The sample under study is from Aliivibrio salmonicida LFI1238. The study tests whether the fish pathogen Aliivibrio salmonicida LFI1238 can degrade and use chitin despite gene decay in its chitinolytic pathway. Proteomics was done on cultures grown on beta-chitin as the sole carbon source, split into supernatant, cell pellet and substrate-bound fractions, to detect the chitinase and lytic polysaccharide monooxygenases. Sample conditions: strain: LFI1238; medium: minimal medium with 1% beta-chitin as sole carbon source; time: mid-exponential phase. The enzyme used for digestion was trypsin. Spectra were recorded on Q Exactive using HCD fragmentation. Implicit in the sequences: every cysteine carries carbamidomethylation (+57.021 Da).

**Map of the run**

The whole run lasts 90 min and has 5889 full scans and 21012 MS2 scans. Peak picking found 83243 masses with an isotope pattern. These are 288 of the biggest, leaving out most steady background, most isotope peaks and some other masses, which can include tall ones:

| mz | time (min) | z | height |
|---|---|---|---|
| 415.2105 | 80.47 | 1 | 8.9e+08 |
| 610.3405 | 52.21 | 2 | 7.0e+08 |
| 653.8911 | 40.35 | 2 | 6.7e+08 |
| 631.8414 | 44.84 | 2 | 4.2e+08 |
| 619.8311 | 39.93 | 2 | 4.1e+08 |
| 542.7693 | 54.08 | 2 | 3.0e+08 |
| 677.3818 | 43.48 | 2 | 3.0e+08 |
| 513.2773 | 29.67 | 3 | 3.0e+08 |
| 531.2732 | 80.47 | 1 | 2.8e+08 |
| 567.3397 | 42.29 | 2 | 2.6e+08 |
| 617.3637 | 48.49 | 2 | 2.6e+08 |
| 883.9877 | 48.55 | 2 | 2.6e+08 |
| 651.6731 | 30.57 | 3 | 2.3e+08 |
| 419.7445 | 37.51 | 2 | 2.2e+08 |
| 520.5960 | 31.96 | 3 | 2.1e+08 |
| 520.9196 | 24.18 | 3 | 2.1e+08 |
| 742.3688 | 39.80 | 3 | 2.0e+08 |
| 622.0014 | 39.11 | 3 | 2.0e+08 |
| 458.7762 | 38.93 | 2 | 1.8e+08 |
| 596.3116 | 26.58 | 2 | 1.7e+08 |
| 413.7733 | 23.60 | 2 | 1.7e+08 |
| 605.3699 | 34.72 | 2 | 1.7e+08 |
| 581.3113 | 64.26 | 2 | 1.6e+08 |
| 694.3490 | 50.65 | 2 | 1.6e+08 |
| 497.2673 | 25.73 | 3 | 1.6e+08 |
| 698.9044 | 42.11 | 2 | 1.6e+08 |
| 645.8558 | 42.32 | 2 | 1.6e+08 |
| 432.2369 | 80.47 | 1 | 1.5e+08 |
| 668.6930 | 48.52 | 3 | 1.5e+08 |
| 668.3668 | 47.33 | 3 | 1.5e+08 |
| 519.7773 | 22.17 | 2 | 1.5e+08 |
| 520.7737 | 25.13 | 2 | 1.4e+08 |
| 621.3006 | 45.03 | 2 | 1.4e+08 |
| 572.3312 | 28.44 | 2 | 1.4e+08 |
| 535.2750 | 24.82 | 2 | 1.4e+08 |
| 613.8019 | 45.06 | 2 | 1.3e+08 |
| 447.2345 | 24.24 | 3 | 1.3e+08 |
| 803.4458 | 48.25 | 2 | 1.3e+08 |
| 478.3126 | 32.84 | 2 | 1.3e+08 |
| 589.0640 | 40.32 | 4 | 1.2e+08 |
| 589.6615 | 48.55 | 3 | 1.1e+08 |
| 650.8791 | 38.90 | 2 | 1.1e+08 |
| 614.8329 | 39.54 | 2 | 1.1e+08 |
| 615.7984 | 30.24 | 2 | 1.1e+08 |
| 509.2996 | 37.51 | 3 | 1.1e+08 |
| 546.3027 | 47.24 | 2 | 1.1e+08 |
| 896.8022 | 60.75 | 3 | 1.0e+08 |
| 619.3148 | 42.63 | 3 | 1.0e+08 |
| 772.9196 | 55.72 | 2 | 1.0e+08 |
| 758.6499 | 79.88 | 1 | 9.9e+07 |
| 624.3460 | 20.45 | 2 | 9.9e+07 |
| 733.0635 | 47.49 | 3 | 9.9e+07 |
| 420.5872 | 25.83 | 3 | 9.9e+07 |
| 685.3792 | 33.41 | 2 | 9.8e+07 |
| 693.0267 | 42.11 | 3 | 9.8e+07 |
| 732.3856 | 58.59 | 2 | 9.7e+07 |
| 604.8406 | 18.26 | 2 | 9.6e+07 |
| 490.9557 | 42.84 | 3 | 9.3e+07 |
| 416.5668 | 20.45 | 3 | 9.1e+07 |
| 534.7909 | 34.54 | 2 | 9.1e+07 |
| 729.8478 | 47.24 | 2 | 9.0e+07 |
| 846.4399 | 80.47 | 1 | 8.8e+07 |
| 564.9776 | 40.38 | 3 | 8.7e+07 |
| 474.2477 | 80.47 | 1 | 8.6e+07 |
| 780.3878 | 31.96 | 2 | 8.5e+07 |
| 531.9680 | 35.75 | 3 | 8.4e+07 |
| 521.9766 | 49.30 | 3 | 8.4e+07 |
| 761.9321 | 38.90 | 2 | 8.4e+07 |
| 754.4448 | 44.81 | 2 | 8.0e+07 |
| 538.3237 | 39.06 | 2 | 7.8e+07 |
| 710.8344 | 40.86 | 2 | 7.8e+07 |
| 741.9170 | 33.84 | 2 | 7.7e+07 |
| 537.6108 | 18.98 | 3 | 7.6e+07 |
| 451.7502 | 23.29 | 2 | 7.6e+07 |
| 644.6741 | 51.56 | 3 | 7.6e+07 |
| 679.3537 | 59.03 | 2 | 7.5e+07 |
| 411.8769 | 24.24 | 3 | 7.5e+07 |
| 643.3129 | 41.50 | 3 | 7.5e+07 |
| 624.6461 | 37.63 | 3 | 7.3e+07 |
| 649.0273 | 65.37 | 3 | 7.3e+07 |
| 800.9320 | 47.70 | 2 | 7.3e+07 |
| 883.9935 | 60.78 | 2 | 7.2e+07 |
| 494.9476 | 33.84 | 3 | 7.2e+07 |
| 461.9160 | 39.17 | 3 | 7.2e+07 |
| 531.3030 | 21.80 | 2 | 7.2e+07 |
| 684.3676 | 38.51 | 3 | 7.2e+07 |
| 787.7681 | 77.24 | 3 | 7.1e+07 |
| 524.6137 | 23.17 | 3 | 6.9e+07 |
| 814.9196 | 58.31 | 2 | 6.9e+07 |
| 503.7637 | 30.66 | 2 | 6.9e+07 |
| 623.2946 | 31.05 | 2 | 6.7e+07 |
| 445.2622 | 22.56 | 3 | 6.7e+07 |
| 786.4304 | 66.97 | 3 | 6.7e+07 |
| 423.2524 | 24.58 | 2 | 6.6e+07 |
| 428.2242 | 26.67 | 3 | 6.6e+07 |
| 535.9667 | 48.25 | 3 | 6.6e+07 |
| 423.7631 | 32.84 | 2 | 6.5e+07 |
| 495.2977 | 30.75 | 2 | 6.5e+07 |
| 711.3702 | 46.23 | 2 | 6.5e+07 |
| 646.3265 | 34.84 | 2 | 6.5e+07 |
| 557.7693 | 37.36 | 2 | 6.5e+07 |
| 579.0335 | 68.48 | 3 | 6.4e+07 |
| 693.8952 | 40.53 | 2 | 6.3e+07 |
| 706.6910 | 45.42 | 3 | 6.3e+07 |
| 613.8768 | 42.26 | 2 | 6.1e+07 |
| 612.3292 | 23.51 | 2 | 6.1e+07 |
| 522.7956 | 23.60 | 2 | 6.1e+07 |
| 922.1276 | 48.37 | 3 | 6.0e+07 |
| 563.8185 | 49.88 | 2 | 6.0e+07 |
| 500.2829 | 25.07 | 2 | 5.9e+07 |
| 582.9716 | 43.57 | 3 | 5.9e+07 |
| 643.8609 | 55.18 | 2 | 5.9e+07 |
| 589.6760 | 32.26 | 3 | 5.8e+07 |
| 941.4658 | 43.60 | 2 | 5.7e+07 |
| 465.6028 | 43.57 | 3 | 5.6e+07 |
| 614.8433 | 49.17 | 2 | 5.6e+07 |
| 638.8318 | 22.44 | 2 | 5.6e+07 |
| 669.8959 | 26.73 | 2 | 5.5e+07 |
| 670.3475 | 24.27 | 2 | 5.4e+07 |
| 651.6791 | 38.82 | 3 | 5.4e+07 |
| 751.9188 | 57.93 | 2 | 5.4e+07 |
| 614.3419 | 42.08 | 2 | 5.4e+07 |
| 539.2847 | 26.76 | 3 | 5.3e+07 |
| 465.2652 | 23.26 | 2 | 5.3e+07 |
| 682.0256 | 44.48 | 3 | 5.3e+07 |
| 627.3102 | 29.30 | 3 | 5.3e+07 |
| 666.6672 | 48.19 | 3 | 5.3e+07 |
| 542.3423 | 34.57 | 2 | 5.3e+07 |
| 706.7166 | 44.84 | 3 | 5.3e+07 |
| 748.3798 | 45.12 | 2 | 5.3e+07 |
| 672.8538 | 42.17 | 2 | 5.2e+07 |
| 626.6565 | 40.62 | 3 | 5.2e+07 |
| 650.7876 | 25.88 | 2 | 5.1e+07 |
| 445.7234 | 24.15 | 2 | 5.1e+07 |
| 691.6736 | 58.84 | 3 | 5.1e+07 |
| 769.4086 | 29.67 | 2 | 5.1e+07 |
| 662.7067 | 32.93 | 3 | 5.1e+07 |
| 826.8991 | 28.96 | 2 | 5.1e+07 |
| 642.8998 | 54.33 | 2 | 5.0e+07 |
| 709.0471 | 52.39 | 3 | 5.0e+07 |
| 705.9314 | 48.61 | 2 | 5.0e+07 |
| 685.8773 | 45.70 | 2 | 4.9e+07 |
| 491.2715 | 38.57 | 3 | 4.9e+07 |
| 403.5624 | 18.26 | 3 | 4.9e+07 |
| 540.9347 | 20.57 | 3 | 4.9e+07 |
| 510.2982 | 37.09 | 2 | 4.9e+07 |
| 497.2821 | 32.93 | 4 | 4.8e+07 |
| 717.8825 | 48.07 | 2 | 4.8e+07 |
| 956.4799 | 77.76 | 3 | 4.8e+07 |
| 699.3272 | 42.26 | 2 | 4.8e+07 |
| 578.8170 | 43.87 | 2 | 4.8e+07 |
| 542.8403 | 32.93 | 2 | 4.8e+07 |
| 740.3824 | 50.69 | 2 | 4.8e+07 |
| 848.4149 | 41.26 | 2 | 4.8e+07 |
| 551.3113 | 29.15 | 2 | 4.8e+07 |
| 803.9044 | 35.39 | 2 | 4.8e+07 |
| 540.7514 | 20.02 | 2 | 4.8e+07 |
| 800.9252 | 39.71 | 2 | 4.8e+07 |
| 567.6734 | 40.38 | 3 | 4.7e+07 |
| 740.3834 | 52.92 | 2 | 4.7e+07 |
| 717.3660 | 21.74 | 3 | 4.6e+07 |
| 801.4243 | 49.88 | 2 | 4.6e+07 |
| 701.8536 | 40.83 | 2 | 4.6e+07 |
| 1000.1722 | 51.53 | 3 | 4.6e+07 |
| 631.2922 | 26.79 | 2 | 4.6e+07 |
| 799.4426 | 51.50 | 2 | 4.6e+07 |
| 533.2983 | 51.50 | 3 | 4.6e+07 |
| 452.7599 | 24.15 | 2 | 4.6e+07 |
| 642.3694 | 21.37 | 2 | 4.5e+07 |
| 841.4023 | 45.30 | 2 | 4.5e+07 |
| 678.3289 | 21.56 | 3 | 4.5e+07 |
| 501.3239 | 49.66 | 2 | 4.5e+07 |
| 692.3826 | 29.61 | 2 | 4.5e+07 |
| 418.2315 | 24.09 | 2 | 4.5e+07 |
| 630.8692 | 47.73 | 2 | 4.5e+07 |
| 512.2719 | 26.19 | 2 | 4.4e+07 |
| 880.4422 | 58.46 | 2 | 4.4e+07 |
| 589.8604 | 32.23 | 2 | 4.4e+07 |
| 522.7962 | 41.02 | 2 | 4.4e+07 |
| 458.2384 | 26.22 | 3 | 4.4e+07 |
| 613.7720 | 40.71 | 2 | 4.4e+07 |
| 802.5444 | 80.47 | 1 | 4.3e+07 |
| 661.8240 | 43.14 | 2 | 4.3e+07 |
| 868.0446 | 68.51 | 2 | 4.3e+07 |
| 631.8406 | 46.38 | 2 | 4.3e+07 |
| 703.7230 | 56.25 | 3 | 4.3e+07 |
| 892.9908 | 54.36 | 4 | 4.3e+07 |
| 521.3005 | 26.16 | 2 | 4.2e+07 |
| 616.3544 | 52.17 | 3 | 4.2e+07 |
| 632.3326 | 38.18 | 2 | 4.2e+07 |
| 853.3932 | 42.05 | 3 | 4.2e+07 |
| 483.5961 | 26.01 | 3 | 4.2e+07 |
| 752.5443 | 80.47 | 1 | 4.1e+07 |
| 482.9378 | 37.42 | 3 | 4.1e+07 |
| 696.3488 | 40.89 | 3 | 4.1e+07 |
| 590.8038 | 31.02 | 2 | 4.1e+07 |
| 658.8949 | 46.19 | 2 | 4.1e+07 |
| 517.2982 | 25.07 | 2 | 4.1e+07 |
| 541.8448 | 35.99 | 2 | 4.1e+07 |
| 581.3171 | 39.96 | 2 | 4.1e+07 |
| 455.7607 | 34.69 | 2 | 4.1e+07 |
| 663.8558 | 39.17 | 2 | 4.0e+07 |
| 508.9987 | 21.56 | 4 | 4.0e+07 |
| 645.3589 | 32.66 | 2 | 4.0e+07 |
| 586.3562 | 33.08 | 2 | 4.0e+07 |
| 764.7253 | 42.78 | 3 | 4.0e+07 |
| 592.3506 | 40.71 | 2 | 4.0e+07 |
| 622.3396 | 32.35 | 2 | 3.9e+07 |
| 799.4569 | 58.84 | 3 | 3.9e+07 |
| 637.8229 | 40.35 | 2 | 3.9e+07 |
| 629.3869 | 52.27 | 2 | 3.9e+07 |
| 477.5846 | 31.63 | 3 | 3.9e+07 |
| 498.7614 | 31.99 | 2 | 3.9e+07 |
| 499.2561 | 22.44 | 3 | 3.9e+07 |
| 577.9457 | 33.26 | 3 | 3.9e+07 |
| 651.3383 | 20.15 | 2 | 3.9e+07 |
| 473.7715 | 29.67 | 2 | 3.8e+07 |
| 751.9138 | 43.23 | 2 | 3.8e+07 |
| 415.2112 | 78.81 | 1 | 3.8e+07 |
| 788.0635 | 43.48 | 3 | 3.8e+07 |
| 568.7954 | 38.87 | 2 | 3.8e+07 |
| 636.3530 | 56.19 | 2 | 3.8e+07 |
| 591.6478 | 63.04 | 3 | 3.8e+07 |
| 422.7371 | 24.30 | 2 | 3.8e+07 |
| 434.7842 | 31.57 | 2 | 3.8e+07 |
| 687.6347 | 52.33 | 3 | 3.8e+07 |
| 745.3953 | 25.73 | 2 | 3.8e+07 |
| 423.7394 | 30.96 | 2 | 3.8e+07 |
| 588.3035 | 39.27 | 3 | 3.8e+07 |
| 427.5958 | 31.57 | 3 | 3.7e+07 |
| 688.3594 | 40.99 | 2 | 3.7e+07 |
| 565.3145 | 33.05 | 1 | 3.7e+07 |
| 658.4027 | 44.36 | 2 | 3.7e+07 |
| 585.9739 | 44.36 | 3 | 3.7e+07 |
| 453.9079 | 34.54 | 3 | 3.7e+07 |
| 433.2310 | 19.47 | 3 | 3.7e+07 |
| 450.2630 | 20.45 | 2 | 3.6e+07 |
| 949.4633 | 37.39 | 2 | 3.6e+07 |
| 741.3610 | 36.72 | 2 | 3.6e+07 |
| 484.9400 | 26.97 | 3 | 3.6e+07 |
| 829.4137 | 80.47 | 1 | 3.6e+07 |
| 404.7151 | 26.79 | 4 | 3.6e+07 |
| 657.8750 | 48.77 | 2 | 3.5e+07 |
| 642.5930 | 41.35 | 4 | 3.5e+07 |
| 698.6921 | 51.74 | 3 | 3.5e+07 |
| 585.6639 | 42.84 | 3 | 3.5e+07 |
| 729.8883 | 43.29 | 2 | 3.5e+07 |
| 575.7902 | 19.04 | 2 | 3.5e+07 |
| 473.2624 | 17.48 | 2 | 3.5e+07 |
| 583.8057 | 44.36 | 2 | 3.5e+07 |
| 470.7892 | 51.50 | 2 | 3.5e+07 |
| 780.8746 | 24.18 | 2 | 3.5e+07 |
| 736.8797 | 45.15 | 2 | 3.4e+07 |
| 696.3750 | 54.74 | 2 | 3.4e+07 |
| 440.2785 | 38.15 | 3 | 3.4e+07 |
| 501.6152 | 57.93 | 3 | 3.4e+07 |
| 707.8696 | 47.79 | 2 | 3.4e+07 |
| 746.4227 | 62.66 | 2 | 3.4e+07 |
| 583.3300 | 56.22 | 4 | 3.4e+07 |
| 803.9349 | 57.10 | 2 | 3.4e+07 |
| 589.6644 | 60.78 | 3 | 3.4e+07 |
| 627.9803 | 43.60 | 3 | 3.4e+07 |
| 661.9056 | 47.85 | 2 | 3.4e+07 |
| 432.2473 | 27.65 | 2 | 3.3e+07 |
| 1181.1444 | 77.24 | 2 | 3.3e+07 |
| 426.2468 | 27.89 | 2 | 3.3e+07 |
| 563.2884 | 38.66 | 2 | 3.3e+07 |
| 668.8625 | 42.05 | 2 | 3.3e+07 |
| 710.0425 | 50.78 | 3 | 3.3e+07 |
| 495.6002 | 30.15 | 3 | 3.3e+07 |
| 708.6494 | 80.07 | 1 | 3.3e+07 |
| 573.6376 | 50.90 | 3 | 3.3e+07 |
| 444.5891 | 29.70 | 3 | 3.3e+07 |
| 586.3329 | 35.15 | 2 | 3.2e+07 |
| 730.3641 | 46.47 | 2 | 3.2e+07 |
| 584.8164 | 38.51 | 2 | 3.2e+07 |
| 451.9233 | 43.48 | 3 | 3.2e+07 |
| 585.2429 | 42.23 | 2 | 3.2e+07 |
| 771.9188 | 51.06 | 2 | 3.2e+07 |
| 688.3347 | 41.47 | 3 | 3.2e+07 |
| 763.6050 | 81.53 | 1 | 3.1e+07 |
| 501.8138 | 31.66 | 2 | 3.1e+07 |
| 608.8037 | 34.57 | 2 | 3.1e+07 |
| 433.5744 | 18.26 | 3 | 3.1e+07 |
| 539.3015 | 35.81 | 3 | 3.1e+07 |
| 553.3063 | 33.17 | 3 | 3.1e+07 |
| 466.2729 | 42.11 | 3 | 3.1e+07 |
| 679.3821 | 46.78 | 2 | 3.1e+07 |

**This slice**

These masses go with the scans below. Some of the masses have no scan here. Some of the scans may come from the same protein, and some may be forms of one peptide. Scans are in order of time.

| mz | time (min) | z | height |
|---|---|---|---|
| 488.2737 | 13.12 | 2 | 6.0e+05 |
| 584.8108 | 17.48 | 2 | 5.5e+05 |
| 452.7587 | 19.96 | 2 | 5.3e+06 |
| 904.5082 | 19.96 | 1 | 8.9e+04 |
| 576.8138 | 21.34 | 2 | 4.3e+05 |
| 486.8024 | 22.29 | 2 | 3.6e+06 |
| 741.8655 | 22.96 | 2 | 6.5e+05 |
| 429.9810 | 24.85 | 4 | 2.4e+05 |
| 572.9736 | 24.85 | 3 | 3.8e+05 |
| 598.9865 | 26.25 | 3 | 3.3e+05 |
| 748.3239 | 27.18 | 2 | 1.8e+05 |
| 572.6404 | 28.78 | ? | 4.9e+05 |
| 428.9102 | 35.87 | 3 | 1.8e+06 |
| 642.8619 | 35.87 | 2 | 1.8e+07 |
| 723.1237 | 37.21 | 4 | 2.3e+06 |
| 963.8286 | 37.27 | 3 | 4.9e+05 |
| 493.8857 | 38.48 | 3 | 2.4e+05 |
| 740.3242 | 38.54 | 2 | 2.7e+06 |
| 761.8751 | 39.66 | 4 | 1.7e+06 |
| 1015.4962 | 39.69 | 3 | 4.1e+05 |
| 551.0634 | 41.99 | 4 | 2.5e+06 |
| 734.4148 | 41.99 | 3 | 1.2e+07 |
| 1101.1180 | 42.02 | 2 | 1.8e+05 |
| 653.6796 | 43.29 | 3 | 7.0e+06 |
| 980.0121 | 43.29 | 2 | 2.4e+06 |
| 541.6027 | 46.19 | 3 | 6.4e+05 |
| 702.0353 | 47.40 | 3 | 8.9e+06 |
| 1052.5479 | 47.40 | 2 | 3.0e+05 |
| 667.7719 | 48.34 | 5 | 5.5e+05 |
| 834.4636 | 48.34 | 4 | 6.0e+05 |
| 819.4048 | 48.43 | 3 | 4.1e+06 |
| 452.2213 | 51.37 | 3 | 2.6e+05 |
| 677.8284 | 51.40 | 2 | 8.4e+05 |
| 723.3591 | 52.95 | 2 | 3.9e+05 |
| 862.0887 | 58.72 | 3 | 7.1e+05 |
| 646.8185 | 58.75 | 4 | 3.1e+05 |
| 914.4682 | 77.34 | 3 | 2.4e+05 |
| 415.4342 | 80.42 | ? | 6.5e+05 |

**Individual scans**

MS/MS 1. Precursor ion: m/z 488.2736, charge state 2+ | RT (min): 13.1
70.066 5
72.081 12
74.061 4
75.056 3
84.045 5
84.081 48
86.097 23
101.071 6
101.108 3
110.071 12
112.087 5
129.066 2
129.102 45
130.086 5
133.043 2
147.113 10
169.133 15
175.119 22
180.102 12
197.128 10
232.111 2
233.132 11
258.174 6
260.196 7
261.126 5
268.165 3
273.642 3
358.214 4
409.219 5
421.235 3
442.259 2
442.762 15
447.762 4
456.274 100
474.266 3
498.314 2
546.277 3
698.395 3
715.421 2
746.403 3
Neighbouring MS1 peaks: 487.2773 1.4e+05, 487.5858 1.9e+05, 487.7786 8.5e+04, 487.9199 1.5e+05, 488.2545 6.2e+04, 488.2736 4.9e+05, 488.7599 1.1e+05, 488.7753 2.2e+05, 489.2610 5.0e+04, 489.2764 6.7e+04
Top candidate: M[+15.9949]LAEAIRR, 90%
Protein: Ribose-phosphate pyrophosphokinase (prs, B6EHH1)
Annotation: 175.119: y1; 258.174: y4++; 715.421: y6; 358.214: y6++; 261.126: b2; 498.314: y4-NH3; 698.395: y6-NH3; 197.128: b2-CH4SO; 268.165: b3-CH4SO; 233.132: a2; 456.274: p-CH4SO++; 84.045: imm(E-H2O); 86.097: imm(L/I); 112.087: imm(R-NH3)

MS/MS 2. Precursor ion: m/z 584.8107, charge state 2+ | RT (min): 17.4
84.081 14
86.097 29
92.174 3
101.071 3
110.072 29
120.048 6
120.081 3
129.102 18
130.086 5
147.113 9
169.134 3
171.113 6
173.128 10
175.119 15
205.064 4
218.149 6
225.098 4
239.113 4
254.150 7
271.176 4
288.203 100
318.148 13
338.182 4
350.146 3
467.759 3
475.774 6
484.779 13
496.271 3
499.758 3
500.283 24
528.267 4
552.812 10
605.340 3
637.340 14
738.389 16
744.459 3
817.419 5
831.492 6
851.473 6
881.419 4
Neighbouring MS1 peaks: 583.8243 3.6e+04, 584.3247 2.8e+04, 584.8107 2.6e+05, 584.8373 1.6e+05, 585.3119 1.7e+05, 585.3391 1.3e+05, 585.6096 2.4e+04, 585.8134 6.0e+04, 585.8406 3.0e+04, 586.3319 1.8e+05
Top candidate: LGM[+15.9949]ITHPDIR, 99%
Protein: 4-hydroxy-tetrahydrodipicolinate synthase (dapA, B6EJT2)
Annotation: 175.119: y1; 288.203: y2; 500.283: y4; 637.340: y5; 738.389: y6; 851.473: y7; 499.758: y8++; 528.267: y9++; 171.113: b2; 318.148: b3; 881.419: b8; 271.176: y2-NH3; 467.759: y8-CH4SO++; 496.271: y9-CH4SO++; 254.150: b3-CH4SO; 605.340: b6-CH4SO; 817.419: b8-CH4SO; 552.812: p-CH4SO++; 205.064: int GM[+15.9949]; 239.113: int TH; 350.146: int HPD; 86.097: imm(L/I); 110.072: imm(H)

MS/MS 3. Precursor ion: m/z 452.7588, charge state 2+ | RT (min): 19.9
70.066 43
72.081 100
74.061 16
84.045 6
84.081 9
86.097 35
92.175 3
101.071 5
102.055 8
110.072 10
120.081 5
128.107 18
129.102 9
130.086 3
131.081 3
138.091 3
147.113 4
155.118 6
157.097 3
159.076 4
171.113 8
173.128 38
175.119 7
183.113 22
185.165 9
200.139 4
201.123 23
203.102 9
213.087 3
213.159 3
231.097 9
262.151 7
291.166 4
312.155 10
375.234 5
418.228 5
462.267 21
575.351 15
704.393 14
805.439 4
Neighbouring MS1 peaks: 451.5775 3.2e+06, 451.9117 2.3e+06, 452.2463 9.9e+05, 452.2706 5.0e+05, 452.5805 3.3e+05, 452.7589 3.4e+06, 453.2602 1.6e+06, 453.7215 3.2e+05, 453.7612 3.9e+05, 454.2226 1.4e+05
Top candidate: VTELSLSR, 99%
Protein: Ribose-phosphate pyrophosphokinase (prs, B6EHH1)
Annotation: 175.119: y1; 262.151: y2; 375.234: y3; 462.267: y4; 575.351: y5; 704.393: y6; 805.439: y7; 201.123: b2; 183.113: b2-H2O; 312.155: b3-H2O; 173.128: a2; 203.102: int TE-CO; 213.087: int TE-H2O; 231.097: int TE; 72.081: imm(V); 74.061: imm(T); 84.045: imm(E-H2O); 86.097: imm(L/I); 102.055: imm(E)

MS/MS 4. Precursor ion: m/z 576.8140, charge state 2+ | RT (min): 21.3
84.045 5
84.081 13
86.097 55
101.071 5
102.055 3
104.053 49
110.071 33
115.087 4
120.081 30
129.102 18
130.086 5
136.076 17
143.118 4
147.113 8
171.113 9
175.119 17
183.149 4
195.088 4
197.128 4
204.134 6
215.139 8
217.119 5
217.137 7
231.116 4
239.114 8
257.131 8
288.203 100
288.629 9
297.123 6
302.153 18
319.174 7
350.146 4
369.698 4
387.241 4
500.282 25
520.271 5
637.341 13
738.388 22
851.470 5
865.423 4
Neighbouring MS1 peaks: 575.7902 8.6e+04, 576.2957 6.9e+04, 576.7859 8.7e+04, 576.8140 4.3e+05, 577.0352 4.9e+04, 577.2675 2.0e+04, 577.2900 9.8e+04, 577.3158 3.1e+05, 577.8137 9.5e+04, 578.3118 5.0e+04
Against scan 2, the neutral mass is about 15.99 Da lighter. The peaks in common include scan 2's b2, y1, y2, y4, y5, y6 and y7. Moved by the same mass, divided by the ion's charge: that scan's b3 to 302.153, b8 to 865.423, y9++ to 520.271.
Top candidate: LGMITHPDIR, 99%
Protein: 4-hydroxy-tetrahydrodipicolinate synthase (dapA, B6EJT2)
Annotation: 175.119: y1; 288.203: y2; 500.282: y4; 637.341: y5; 319.174: y5++; 738.388: y6; 369.698: y6++; 851.470: y7; 520.271: y9++; 171.113: b2; 302.153: b3; 865.423: b8; 143.118: a2; 197.128: int IT-H2O; 215.139: int IT; 239.114: int TH; 350.146: int HPD; 86.097: imm(L/I); 104.053: imm(M); 110.071: imm(H)

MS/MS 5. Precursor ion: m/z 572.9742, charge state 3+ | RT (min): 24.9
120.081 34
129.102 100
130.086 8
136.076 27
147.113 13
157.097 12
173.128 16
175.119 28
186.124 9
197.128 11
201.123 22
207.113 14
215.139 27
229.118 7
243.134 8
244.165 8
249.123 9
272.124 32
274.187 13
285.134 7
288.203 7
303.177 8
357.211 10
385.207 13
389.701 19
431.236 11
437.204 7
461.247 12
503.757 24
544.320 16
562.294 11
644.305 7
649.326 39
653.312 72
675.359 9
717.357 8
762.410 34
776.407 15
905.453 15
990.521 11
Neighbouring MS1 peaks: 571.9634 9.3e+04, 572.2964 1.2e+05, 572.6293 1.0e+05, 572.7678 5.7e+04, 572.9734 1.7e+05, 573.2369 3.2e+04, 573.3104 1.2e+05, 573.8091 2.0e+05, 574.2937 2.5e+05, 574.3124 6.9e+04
Top candidate: LGLKPSDLDNFRGER, 90%
Protein: DNA topoisomerase 4 subunit A (parC, B6ELZ0)
Annotation: 175.119: y1; 389.701: y6++; 503.757: y8++; 653.312: y11++; 717.357: y12++; 644.305: y11-H2O++; 120.081: imm(F)
Looks chimeric with: GVDILSTGGTAR [z=2] - 157.097: b2; 272.124: b3; 385.207: b4; 461.247: y5; 562.294: y6; 649.326: y7; 762.410: y8; 990.521: y10

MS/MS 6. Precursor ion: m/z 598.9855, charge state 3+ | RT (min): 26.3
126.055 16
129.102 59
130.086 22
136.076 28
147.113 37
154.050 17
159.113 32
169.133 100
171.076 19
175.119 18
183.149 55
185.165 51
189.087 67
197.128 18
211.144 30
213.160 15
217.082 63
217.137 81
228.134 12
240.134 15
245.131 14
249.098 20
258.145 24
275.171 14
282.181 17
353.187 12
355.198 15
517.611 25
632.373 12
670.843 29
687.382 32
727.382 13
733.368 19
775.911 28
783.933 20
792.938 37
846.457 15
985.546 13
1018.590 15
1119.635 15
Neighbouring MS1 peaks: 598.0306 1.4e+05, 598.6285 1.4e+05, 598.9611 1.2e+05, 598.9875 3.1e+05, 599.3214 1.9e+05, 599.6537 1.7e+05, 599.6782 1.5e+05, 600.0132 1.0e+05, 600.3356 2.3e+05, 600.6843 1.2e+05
Top candidate: IMPLAQSAHLTVEEQK, 90%
Protein: Exported protein (VSAL_I2083, B6EI31)
Annotation: 147.113: y1; 275.171: y2; 733.368: y6; 846.457: y7; 670.843: y12++; 727.382: y13++; 775.911: y14++; 517.611: y14+++; 245.131: b2; 129.102: y1-H2O; 130.086: y1-NH3; 258.145: y2-NH3; 217.137: a2; 282.181: int PLA

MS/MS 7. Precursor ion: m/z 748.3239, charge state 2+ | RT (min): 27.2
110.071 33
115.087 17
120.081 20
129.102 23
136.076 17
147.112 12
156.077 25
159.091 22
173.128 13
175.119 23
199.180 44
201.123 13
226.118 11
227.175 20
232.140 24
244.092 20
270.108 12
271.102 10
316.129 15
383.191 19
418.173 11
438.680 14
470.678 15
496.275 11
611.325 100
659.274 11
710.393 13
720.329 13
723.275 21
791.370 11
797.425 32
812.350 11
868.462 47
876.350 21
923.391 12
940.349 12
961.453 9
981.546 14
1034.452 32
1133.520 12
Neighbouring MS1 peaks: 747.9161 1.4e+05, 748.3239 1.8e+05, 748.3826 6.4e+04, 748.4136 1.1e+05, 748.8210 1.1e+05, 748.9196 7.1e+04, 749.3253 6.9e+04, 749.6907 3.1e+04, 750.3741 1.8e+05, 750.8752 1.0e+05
Top candidate: ISNEESISAM[+15.9949]FDH, 99%
Protein: Ribose-phosphate pyrophosphokinase (prs, B6EHH1)
Annotation: 156.077: y1; 271.102: y2; 418.173: y3; 723.275: y6; 923.391: y8; 201.123: b2; 659.274: y6-CH4SO; 173.128: a2; 110.071: imm(H); 120.081: imm(F)

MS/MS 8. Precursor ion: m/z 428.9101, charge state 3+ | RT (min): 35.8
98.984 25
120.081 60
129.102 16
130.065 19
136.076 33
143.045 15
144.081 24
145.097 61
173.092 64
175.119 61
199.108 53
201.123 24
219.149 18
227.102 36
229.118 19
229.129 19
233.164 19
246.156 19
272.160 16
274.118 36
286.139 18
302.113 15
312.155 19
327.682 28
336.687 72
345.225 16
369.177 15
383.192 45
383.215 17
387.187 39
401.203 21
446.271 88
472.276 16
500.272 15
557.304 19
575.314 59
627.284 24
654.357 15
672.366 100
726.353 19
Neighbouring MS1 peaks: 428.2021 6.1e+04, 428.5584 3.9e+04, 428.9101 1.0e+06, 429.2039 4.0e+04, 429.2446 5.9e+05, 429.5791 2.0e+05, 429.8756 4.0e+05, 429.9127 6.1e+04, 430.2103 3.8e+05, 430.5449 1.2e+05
Top candidate: TAVDLLPETVAR, 99%
Protein: 4-hydroxy-tetrahydrodipicolinate synthase (dapA, B6EJT2)
Annotation: 175.119: y1; 246.156: y2; 345.225: y3; 446.271: y4; 575.314: y5; 672.366: y6; 336.687: y6++; 173.092: b2; 272.160: b3; 387.187: b4; 500.272: b5; 229.129: y2-NH3; 557.304: y5-H2O; 654.357: y6-H2O; 327.682: y6-H2O++; 369.177: b4-H2O; 145.097: a2; 472.276: a5; 199.108: int PE-CO; 201.123: int TV; 227.102: int PE; 229.118: int DL; 286.139: int AVD; 401.203: int ETVA

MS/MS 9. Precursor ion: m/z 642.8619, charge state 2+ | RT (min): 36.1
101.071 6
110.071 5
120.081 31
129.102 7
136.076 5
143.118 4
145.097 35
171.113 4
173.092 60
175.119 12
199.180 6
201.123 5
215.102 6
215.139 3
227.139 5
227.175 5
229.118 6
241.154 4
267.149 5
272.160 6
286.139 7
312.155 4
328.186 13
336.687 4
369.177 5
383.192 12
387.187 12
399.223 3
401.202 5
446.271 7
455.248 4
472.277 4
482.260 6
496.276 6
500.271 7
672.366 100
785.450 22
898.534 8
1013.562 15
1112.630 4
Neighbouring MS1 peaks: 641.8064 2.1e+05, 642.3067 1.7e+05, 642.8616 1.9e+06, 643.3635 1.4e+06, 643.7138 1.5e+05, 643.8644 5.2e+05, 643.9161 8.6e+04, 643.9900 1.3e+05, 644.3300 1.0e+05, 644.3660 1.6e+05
Same neutral mass as scan 8, at another charge and at about the same time. The peaks in common include scan 8's b2, b3, b4, b5, y1, y4, y6 and y6++.
Top candidate: TAVDLLPETVAR, 99%
Protein: 4-hydroxy-tetrahydrodipicolinate synthase (dapA, B6EJT2)
Annotation: 175.119: y1; 446.271: y4; 672.366: y6; 336.687: y6++; 785.450: y7; 898.534: y8; 1013.562: y9; 1112.630: y10; 173.092: b2; 272.160: b3; 387.187: b4; 500.271: b5; 369.177: b4-H2O; 482.260: b5-H2O; 145.097: a2; 472.277: a5; 143.118: int AV-CO; 171.113: int AV; 199.180: int LL-CO; 201.123: int TV; 215.102: int VD; 227.175: int LL; 229.118: int DL; 286.139: int AVD; 328.186: int VDL; 399.223: int AVDL; 401.202: int ETVA

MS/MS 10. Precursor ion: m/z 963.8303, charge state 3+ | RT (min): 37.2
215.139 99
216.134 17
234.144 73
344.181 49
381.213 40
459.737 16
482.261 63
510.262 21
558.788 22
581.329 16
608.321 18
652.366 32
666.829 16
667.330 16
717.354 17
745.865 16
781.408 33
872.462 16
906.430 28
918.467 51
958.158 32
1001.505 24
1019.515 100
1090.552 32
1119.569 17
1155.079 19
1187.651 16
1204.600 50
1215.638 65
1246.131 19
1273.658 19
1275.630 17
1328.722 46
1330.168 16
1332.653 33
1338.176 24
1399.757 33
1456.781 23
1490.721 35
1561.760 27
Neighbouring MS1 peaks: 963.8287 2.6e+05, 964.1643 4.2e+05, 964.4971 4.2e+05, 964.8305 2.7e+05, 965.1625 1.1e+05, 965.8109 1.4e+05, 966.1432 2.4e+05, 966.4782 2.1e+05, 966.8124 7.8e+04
Top candidate: TLEFSDGRIPVIAGTGANATHEAVTFSK, 99%
Protein: 4-hydroxy-tetrahydrodipicolinate synthase (dapA, B6EJT2)
Annotation: 234.144: y2; 381.213: y3; 482.261: y4; 581.329: y5; 652.366: y6; 781.408: y7; 918.467: y8; 459.737: y8++; 1090.552: y10; 1204.600: y11; 1275.630: y12; 1332.653: y13; 666.829: y13++; 717.354: y14++; 1490.721: y15; 745.865: y15++; 1561.760: y16; 1273.658: y25++; 1338.176: y26++; 215.139: b2; 344.181: b3; 906.430: b8; 1019.515: b9; 510.262: b9++; 558.788: b10++; 1215.638: b11; 608.321: b11++; 1328.722: b12; 1399.757: b13; 1456.781: b14; 1119.569: b22++; 1155.079: b23++; 216.134: y2-H2O; 1001.505: b9-H2O; 1246.131: b25-H2O++; 958.158: p-NH3+++; 667.330: y13++ isotope

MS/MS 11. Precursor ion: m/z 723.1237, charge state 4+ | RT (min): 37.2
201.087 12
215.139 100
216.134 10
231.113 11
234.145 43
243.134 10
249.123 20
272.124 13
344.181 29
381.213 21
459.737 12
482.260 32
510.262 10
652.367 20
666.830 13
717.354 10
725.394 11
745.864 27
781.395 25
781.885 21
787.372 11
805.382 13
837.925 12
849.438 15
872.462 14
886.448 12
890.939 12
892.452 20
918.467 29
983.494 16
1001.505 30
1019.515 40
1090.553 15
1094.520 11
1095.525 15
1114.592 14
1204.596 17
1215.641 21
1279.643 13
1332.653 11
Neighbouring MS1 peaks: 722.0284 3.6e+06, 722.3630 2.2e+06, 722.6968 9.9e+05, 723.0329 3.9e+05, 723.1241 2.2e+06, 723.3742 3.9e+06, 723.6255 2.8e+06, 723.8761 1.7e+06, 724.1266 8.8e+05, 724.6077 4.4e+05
Same neutral mass as scan 10, in a different charge state and at about the same time. Shared peaks include that scan's y8, y8++, y10, y11, y13, y13++, y14++ and y15++.
Top candidate: TLEFSDGRIPVIAGTGANATHEAVTFSK, 99%
Protein: 4-hydroxy-tetrahydrodipicolinate synthase (dapA, B6EJT2)
Annotation: 234.145: y2; 381.213: y3; 482.260: y4; 652.367: y6; 918.467: y8; 459.737: y8++; 1090.553: y10; 1204.596: y11; 1332.653: y13; 666.830: y13++; 717.354: y14++; 745.864: y15++; 837.925: y17++; 849.438: y25+++; 892.452: y26+++; 215.139: b2; 344.181: b3; 1019.515: b9; 510.262: b9++; 1215.641: b11; 216.134: y2-H2O; 1001.505: b9-H2O; 201.087: int EA; 231.113: int TF-H2O; 243.134: int LE; 249.123: int TF

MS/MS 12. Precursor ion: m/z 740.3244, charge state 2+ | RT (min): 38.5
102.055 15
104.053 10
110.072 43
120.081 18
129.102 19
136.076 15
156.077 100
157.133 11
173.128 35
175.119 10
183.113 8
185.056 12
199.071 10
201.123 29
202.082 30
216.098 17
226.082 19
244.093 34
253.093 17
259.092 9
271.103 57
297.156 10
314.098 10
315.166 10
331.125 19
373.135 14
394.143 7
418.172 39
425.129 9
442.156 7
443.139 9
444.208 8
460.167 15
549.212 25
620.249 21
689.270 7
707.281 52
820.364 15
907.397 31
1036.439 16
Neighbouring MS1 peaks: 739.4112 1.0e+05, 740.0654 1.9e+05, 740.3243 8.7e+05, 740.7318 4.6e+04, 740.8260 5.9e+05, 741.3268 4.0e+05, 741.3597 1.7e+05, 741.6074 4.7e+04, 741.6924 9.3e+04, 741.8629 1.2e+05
Relative to scan 7, this peptide measures about 16.00 Da lighter. Shared peaks include scan 7's b2, y1, y2 and y3. Moved by the same mass: that scan's y6 to 707.281, y8 to 907.397.
Top candidate: ISNEESISAMFDH, 99%
Protein: Ribose-phosphate pyrophosphokinase (prs, B6EHH1)
Annotation: 156.077: y1; 271.103: y2; 418.172: y3; 549.212: y4; 620.249: y5; 707.281: y6; 820.364: y7; 907.397: y8; 1036.439: y9; 201.123: b2; 315.166: b3; 444.208: b4; 253.093: y2-H2O; 689.270: y6-H2O; 183.113: b2-H2O; 297.156: b3-H2O; 173.128: a2; 202.082: int SN; 216.098: int NE-CO; 226.082: int NE-H2O; 244.093: int NE; 259.092: int EE; 331.125: int SNE; 373.135: int NEE; 394.143: int MFD; 460.167: int SNEE; 102.055: imm(E); 104.053: imm(M); 110.072: imm(H); 120.081: imm(F)

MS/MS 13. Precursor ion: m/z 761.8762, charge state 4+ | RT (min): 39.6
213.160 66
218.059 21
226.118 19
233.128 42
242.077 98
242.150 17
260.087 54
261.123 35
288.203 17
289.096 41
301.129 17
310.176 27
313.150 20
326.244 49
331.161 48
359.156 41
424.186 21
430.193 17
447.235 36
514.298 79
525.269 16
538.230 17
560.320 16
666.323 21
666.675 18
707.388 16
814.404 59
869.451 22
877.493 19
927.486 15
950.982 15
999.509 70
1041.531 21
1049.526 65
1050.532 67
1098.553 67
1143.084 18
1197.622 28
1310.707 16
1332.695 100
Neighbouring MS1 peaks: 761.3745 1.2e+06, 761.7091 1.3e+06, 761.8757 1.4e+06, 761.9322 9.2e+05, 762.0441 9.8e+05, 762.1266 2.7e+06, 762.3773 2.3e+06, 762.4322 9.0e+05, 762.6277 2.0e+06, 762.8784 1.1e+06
Top candidate: DSGVAGCLSVTPYYNKPTQEGLFLHYK, 99%
Protein: 4-hydroxy-tetrahydrodipicolinate synthase (dapA, B6EJT2)
Annotation: 310.176: y2; 447.235: y3; 560.320: y4; 707.388: y5; 877.493: y7; 1332.695: y11; 869.451: y14++; 950.982: y15++; 999.509: y16++; 666.675: y16+++; 1143.084: y19++; 260.087: b3; 359.156: b4; 430.193: b5; 242.077: b3-H2O; 331.161: a4; 218.059: int GC; 233.128: int PY-CO; 261.123: int PY; 289.096: int AGC; 301.129: int HY; 424.186: int PYY; 538.230: int PYYN; 666.323: int PYYNK
Looks chimeric with: VILVGNLGQDPEIR [z=2] - 213.160: b2; 288.203: y2; 326.244: b3; 514.298: y4; 814.404: y7; 927.486: y8; 1041.531: y9; 1098.553: y10; 1197.622: y11; 1310.707: y12

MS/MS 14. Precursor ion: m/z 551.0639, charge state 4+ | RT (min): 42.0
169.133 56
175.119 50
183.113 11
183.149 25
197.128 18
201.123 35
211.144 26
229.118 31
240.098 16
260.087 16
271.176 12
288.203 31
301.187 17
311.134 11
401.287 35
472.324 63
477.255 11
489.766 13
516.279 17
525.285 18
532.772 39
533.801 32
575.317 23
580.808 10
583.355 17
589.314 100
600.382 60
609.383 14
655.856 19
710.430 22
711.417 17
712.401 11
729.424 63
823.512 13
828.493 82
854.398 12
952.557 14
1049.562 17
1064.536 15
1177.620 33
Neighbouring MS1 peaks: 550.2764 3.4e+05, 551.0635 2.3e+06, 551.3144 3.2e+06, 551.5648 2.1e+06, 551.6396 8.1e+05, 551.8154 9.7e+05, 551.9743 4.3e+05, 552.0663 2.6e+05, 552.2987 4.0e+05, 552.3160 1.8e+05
Top candidate: LPLTELSHSAQPVVEQALIR, 99%
Protein: 4-hydroxy-tetrahydrodipicolinate synthase (dapA, B6EJT2)
Annotation: 175.119: y1; 288.203: y2; 401.287: y3; 472.324: y4; 600.382: y5; 729.424: y6; 828.493: y7; 211.144: b2; 489.766: b9++; 1049.562: b10; 525.285: b10++; 1177.620: b11; 589.314: b11++; 271.176: y2-NH3; 583.355: y5-NH3; 711.417: y6-H2O; 712.401: y6-NH3; 516.279: b10-H2O++; 183.149: a2; 169.133: int PV-CO; 183.113: int LS-H2O; 197.128: int PV; 201.123: int LS; 229.118: int VE

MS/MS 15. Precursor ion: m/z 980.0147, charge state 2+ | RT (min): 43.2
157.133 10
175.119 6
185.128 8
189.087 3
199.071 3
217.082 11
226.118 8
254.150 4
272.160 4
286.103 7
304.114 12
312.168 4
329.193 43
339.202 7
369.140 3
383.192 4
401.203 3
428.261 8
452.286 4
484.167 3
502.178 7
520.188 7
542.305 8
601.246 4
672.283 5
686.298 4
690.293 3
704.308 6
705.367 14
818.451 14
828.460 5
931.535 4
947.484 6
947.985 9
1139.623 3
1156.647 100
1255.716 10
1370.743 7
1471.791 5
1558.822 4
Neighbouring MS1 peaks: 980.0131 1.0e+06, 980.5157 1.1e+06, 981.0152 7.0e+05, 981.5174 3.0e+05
Top candidate: AISESTDVPQILYNVPGR, 99%
Protein: 4-hydroxy-tetrahydrodipicolinate synthase (dapA, B6EJT2)
Annotation: 175.119: y1; 329.193: y3; 428.261: y4; 542.305: y5; 705.367: y6; 818.451: y7; 931.535: y8; 1156.647: y10; 1255.716: y11; 1370.743: y12; 1471.791: y13; 1558.822: y14; 185.128: b2; 272.160: b3; 401.203: b4; 704.308: b7; 312.168: y3-NH3; 1139.623: y10-NH3; 254.150: b3-H2O; 383.192: b4-H2O; 686.298: b7-H2O; 157.133: a2; 189.087: int ST; 199.071: int SE-H2O; 217.082: int SE; 226.118: int PQ; 286.103: int SES-H2O; 304.114: int SES; 339.202: int PQI; 452.286: int PQIL

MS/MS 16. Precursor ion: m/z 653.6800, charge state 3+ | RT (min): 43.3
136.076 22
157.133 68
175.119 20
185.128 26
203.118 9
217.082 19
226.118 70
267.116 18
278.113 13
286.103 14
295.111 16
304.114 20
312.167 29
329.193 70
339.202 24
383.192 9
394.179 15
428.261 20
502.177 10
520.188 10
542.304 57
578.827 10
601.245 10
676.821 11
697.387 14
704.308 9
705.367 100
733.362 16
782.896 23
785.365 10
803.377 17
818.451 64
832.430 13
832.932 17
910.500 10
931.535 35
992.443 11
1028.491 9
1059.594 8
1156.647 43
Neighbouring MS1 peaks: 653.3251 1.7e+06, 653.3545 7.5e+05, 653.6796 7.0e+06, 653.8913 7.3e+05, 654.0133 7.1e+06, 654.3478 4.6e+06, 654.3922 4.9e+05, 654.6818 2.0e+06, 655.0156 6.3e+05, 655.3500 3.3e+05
The same neutral mass as scan 15, in a different charge state and at about the same time. The peaks in common include that scan's y1, y3, y4, y5, y6, y7, y8 and y10.
Top candidate: AISESTDVPQILYNVPGR, 99%
Protein: 4-hydroxy-tetrahydrodipicolinate synthase (dapA, B6EJT2)
Annotation: 175.119: y1; 329.193: y3; 428.261: y4; 542.304: y5; 705.367: y6; 818.451: y7; 931.535: y8; 1059.594: y9; 1156.647: y10; 578.827: y10++; 185.128: b2; 704.308: b7; 803.377: b8; 1028.491: b10; 312.167: y3-NH3; 383.192: b4-H2O; 785.365: b8-H2O; 157.133: a2; 217.082: int SE; 226.118: int PQ; 278.113: int YN; 286.103: int SES-H2O; 304.114: int SES; 339.202: int PQI; 136.076: imm(Y)

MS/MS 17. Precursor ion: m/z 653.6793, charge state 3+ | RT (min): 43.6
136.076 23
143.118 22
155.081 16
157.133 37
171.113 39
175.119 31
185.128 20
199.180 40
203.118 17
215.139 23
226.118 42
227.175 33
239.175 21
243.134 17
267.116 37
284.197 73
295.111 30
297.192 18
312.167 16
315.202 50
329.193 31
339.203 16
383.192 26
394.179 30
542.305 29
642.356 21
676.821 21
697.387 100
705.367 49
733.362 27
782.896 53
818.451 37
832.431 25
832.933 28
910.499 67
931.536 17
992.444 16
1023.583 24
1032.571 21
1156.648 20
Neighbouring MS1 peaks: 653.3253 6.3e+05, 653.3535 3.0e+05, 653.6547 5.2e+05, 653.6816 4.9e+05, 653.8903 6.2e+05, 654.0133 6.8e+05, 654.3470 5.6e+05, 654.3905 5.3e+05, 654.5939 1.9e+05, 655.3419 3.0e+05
The same neutral mass as scan 15, in a different charge state and at about the same time. The peaks in common include scan 15's b2, y1, y3, y5, y6, y7, y8 and y10.
Top candidate: AISESTDVPQILYNVPGR, 90%
Protein: 4-hydroxy-tetrahydrodipicolinate synthase (dapA, B6EJT2)
Annotation: 175.119: y1; 329.193: y3; 542.305: y5; 705.367: y6; 818.451: y7; 931.536: y8; 1156.648: y10; 185.128: b2; 312.167: y3-NH3; 383.192: b4-H2O; 157.133: a2; 339.203: int PQI; 136.076: imm(Y)

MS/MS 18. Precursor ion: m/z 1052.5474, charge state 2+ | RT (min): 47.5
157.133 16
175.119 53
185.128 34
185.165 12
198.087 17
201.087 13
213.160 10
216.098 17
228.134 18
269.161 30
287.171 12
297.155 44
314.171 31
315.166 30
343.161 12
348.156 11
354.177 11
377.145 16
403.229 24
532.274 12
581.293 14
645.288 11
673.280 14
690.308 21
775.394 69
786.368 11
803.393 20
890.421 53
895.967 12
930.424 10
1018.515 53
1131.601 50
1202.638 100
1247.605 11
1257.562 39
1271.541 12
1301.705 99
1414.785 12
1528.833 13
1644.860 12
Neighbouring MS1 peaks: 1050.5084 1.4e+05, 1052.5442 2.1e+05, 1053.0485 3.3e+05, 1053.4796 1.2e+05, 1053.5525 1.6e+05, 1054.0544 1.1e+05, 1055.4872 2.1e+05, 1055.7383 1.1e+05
Top candidate: LAEFDNIVALKDATAELDR, 99%
Protein: 4-hydroxy-tetrahydrodipicolinate synthase (dapA, B6EJT2)
Annotation: 175.119: y1; 403.229: y3; 532.274: y4; 775.394: y7; 890.421: y8; 1018.515: y9; 1131.601: y10; 1202.638: y11; 1301.705: y12; 1414.785: y13; 1528.833: y14; 895.967: y16++; 185.128: b2; 314.171: b3; 690.308: b6; 803.393: b7; 673.280: b6-NH3; 786.368: b7-NH3; 157.133: a2; 185.165: int IV-CO; 201.087: int AE; 213.160: int IV; 228.134: int NI; 315.166: int KDA; 343.161: int DNI; 348.156: int AEF; 377.145: int FDN

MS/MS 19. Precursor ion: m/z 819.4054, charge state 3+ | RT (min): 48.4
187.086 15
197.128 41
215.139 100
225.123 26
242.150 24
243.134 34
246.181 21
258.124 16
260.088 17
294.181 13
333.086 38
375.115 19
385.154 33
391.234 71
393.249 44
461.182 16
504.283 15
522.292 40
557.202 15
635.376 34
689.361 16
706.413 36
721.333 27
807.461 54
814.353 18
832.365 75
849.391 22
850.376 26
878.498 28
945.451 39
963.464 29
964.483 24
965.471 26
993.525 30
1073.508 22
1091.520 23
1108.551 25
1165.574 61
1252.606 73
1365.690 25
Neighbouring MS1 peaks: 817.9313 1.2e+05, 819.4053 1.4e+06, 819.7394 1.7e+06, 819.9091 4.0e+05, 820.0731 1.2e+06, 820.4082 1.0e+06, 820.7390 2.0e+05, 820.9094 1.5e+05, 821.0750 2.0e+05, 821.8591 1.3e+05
Top candidate: ELCGDKFIQLSGDDATALEFVK, 99%
Protein: 4-hydroxy-tetrahydrodipicolinate synthase (dapA, B6EJT2)
Annotation: 246.181: y2; 393.249: y3; 197.128: y3++; 522.292: y4; 635.376: y5; 706.413: y6; 807.461: y7; 878.498: y8; 993.525: y9; 1108.551: y10; 1165.574: y11; 1252.606: y12; 1365.690: y13; 243.134: b2; 850.376: b7; 963.464: b8; 1091.520: b9; 504.283: y4-H2O; 225.123: b2-H2O; 385.154: b3-H2O; 557.202: b5-H2O; 832.365: b7-H2O; 945.451: b8-H2O; 1073.508: b9-H2O; 215.139: a2; 242.150: int IQ; 260.088: int SGD; 333.086: int CGD; 375.115: int SGDD; 461.182: int CGDK

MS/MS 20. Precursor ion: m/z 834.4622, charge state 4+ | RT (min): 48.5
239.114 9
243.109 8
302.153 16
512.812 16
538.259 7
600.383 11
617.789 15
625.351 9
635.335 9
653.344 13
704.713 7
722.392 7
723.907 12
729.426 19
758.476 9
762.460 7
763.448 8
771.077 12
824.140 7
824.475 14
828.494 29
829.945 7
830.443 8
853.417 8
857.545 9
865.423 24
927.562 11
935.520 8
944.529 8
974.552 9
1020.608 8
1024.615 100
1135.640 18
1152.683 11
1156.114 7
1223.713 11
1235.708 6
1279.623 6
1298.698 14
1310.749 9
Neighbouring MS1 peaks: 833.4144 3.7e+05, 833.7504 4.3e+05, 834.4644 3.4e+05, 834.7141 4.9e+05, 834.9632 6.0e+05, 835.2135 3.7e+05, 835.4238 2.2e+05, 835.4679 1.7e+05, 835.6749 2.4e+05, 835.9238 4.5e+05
Relative to scan 14, the neutral mass is about 1133.59 Da heavier. The peaks in common include scan 14's y5, y6 and y7. Shifted by that mass, divided by the ion's charge: that scan's b11++ to 1156.114 (b21++ here).
Top candidate: LGMITHPDIRLPLTELSHSAQPVVEQALIR, 90%
Protein: 4-hydroxy-tetrahydrodipicolinate synthase (dapA, B6EJT2)
Annotation: 600.383: y5; 729.426: y6; 828.494: y7; 927.562: y8; 1024.615: y9; 512.812: y9++; 1152.683: y10; 1223.713: y11; 1310.749: y12; 1235.708: y22++; 824.140: y22+++; 302.153: b3; 653.344: b6; 865.423: b8; 944.529: b17++; 704.713: b19+++; 1156.114: b21++; 771.077: b21+++; 1135.640: y10-NH3; 635.335: b6-H2O; 935.520: b17-H2O++; 625.351: a6; 239.114: int TH; 824.475: y22+++ isotope

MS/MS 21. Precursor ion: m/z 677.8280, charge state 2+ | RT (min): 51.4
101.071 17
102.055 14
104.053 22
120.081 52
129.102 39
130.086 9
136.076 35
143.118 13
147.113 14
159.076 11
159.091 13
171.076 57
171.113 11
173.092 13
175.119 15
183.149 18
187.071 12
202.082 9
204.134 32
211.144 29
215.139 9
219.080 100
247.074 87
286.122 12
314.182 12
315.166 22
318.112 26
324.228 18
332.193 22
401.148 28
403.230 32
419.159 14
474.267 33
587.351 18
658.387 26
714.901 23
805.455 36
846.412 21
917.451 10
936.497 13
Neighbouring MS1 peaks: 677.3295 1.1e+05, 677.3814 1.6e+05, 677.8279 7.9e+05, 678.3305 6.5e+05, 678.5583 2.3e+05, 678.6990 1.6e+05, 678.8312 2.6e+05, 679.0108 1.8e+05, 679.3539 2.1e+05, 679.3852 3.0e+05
Top candidate: DMATMFALAAQGK, 99%
Protein: 4-hydroxy-tetrahydrodipicolinate synthase (dapA, B6EJT2)
Annotation: 147.113: y1; 204.134: y2; 332.193: y3; 403.230: y4; 474.267: y5; 587.351: y6; 658.387: y7; 805.455: y8; 936.497: y9; 247.074: b2; 318.112: b3; 419.159: b4; 129.102: y1-H2O; 130.086: y1-NH3; 314.182: y3-H2O; 315.166: y3-NH3; 401.148: b4-H2O; 219.080: a2; 173.092: int AT; 101.071: imm(Q); 104.053: imm(M); 120.081: imm(F)

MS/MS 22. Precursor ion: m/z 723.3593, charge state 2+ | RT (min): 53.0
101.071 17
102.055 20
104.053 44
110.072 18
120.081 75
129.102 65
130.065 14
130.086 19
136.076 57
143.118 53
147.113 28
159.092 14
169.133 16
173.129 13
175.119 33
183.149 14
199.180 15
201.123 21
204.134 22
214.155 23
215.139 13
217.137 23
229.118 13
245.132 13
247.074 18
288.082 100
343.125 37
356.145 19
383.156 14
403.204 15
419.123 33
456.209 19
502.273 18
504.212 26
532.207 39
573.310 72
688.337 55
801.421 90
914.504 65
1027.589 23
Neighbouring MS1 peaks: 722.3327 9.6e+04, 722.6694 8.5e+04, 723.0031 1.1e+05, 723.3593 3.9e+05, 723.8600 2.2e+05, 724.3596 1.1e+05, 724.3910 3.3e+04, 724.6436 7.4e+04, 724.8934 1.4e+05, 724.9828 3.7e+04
Top candidate: no confident match

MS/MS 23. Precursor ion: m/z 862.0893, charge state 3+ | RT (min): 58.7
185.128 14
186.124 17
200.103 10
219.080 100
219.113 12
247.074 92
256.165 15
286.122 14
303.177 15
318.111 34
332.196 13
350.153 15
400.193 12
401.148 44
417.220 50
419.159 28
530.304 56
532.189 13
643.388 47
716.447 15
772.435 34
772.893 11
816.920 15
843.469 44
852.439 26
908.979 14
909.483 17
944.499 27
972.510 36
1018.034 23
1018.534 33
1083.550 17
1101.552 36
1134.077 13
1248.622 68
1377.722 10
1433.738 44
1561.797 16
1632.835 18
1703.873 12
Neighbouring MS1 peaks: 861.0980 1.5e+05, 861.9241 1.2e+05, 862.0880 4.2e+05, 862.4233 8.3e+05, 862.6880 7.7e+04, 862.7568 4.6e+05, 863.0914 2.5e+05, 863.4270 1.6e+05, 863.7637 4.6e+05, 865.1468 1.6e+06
Relative to scan 21, this peptide measures about 1229.60 Da heavier. Shared peaks include scan 21's b2, b3 and b4. Shifted by that mass: scan 21's y2 to 1433.738 (y12 here), y3 to 1561.797 (y13 here), y4 to 1632.835 (y14 here), y5 to 1703.873 (y15 here).
Top candidate: DMATMFALAAQGKFEEAEIINQR, 99%
Protein: 4-hydroxy-tetrahydrodipicolinate synthase (dapA, B6EJT2)
Annotation: 303.177: y2; 417.220: y3; 530.304: y4; 643.388: y5; 772.435: y6; 843.469: y7; 972.510: y8; 1101.552: y9; 1248.622: y10; 1433.738: y12; 1561.797: y13; 1632.835: y14; 816.920: y14++; 1703.873: y15; 852.439: y15++; 908.979: y16++; 944.499: y17++; 1018.034: y18++; 1083.550: y19++; 1134.077: y20++; 247.074: b2; 318.111: b3; 419.159: b4; 400.193: y3-NH3; 772.893: y13-NH3++; 401.148: b4-H2O; 532.189: b5-H2O; 219.080: a2; 185.128: int AL; 186.124: int GK; 200.103: int AQ; 219.113: int FA; 256.165: int ALA; 332.196: int FAL; 350.153: int MFA; 909.483: y16++ isotope; 1018.534: y18++ isotope

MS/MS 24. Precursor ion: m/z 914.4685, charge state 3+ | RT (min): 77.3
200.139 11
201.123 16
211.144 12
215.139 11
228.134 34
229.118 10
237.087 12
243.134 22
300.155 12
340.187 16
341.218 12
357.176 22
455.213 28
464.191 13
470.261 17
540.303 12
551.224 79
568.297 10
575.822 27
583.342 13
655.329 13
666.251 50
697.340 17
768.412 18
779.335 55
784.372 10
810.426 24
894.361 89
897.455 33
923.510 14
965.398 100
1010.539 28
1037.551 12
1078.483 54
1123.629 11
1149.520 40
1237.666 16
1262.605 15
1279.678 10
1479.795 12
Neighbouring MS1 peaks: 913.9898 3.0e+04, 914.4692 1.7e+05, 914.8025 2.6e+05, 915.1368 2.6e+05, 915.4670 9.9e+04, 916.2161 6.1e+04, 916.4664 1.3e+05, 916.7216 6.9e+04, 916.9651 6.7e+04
Top candidate: ISPIEDIEIINLELALADLDSCER, 99%
Protein: Ribosome-binding ATPase YchF (engD, B6EHG9)
Annotation: 464.191: y3; 551.224: y4; 666.251: y5; 779.335: y6; 894.361: y7; 965.398: y8; 1078.483: y9; 1149.520: y10; 1262.605: y11; 201.123: b2; 540.303: b5; 655.329: b6; 768.412: b7; 897.455: b8; 1010.539: b9; 1123.629: b10; 1237.666: b11; 1479.795: b13; 200.139: int IN-CO; 211.144: int PI; 215.139: int IE-CO; 228.134: int IN; 229.118: int DI; 243.134: int IE; 300.155: int LAD; 340.187: int PIE; 341.218: int IIN; 357.176: int NLE; 455.213: int PIED; 470.261: int EIIN; 568.297: int PIEDI; 697.340: int PIEDIE

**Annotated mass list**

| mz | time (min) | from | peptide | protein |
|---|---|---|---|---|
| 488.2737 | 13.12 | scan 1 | M[+15.9949]LAEAIRR | prs |
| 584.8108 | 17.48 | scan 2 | LGM[+15.9949]ITHPDIR | dapA |
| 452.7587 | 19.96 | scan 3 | VTELSLSR | prs |
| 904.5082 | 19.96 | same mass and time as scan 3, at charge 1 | VTELSLSR | prs |
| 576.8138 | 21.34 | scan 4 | LGMITHPDIR | dapA |
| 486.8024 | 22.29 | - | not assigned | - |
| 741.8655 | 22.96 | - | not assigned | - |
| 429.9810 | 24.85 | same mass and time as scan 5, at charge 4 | LGLKPSDLDNFRGER | parC |
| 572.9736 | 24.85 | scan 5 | LGLKPSDLDNFRGER | parC |
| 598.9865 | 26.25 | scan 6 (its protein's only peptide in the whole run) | IMPLAQSAHLTVEEQK | Exported protein (B6EI31) (rests on one peptide) |
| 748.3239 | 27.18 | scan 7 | ISNEESISAM[+15.9949]FDH | prs |
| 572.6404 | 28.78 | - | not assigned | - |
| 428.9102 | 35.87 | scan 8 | TAVDLLPETVAR | dapA |
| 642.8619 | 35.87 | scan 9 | TAVDLLPETVAR | dapA |
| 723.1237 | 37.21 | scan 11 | TLEFSDGRIPVIAGTGANATHEAVTFSK | dapA |
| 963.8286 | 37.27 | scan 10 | TLEFSDGRIPVIAGTGANATHEAVTFSK | dapA |
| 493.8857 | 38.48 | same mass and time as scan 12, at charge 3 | ISNEESISAMFDH | prs |
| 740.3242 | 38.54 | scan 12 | ISNEESISAMFDH | prs |
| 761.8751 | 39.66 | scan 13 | DSGVAGCLSVTPYYNKPTQEGLFLHYK | dapA |
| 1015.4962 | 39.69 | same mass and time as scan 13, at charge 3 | DSGVAGCLSVTPYYNKPTQEGLFLHYK | dapA |
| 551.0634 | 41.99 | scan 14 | LPLTELSHSAQPVVEQALIR | dapA |
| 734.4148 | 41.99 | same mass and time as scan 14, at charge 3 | LPLTELSHSAQPVVEQALIR | dapA |
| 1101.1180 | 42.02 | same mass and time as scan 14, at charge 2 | LPLTELSHSAQPVVEQALIR | dapA |
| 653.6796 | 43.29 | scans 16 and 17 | AISESTDVPQILYNVPGR | dapA |
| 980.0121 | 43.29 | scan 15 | AISESTDVPQILYNVPGR | dapA |
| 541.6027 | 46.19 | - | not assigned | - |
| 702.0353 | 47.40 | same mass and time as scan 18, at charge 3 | LAEFDNIVALKDATAELDR | dapA |
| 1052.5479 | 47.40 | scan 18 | LAEFDNIVALKDATAELDR | dapA |
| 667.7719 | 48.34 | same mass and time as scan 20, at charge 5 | LGMITHPDIRLPLTELSHSAQPVVEQALIR | dapA |
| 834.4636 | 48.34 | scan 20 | LGMITHPDIRLPLTELSHSAQPVVEQALIR | dapA |
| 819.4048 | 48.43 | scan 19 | ELCGDKFIQLSGDDATALEFVK | dapA |
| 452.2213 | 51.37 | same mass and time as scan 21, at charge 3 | DMATMFALAAQGK | dapA |
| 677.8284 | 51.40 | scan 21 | DMATMFALAAQGK | dapA |
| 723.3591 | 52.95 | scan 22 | not assigned | - |
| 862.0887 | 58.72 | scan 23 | DMATMFALAAQGKFEEAEIINQR | dapA |
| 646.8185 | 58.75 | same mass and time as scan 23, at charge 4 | DMATMFALAAQGKFEEAEIINQR | dapA |
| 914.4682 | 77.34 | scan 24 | ISPIEDIEIINLELALADLDSCER | engD |
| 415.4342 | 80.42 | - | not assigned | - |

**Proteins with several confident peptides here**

- Scans 1, 3, 7 and 12: 3 peptides of Ribose-phosphate pyrophosphokinase (prs, B6EHH1). These scans cover residues 304-332 of its 332 residues.
- Scans 2, 4, 8, 9, 10, 11, 13, 14, 15, 16, 17, 18, 19, 20, 21 and 23: 11 peptides of 4-hydroxy-tetrahydrodipicolinate synthase (dapA, B6EJT2). These scans cover residues 63-90, 94-169, 175-196, 213-235 and 259-288 of its 293 residues.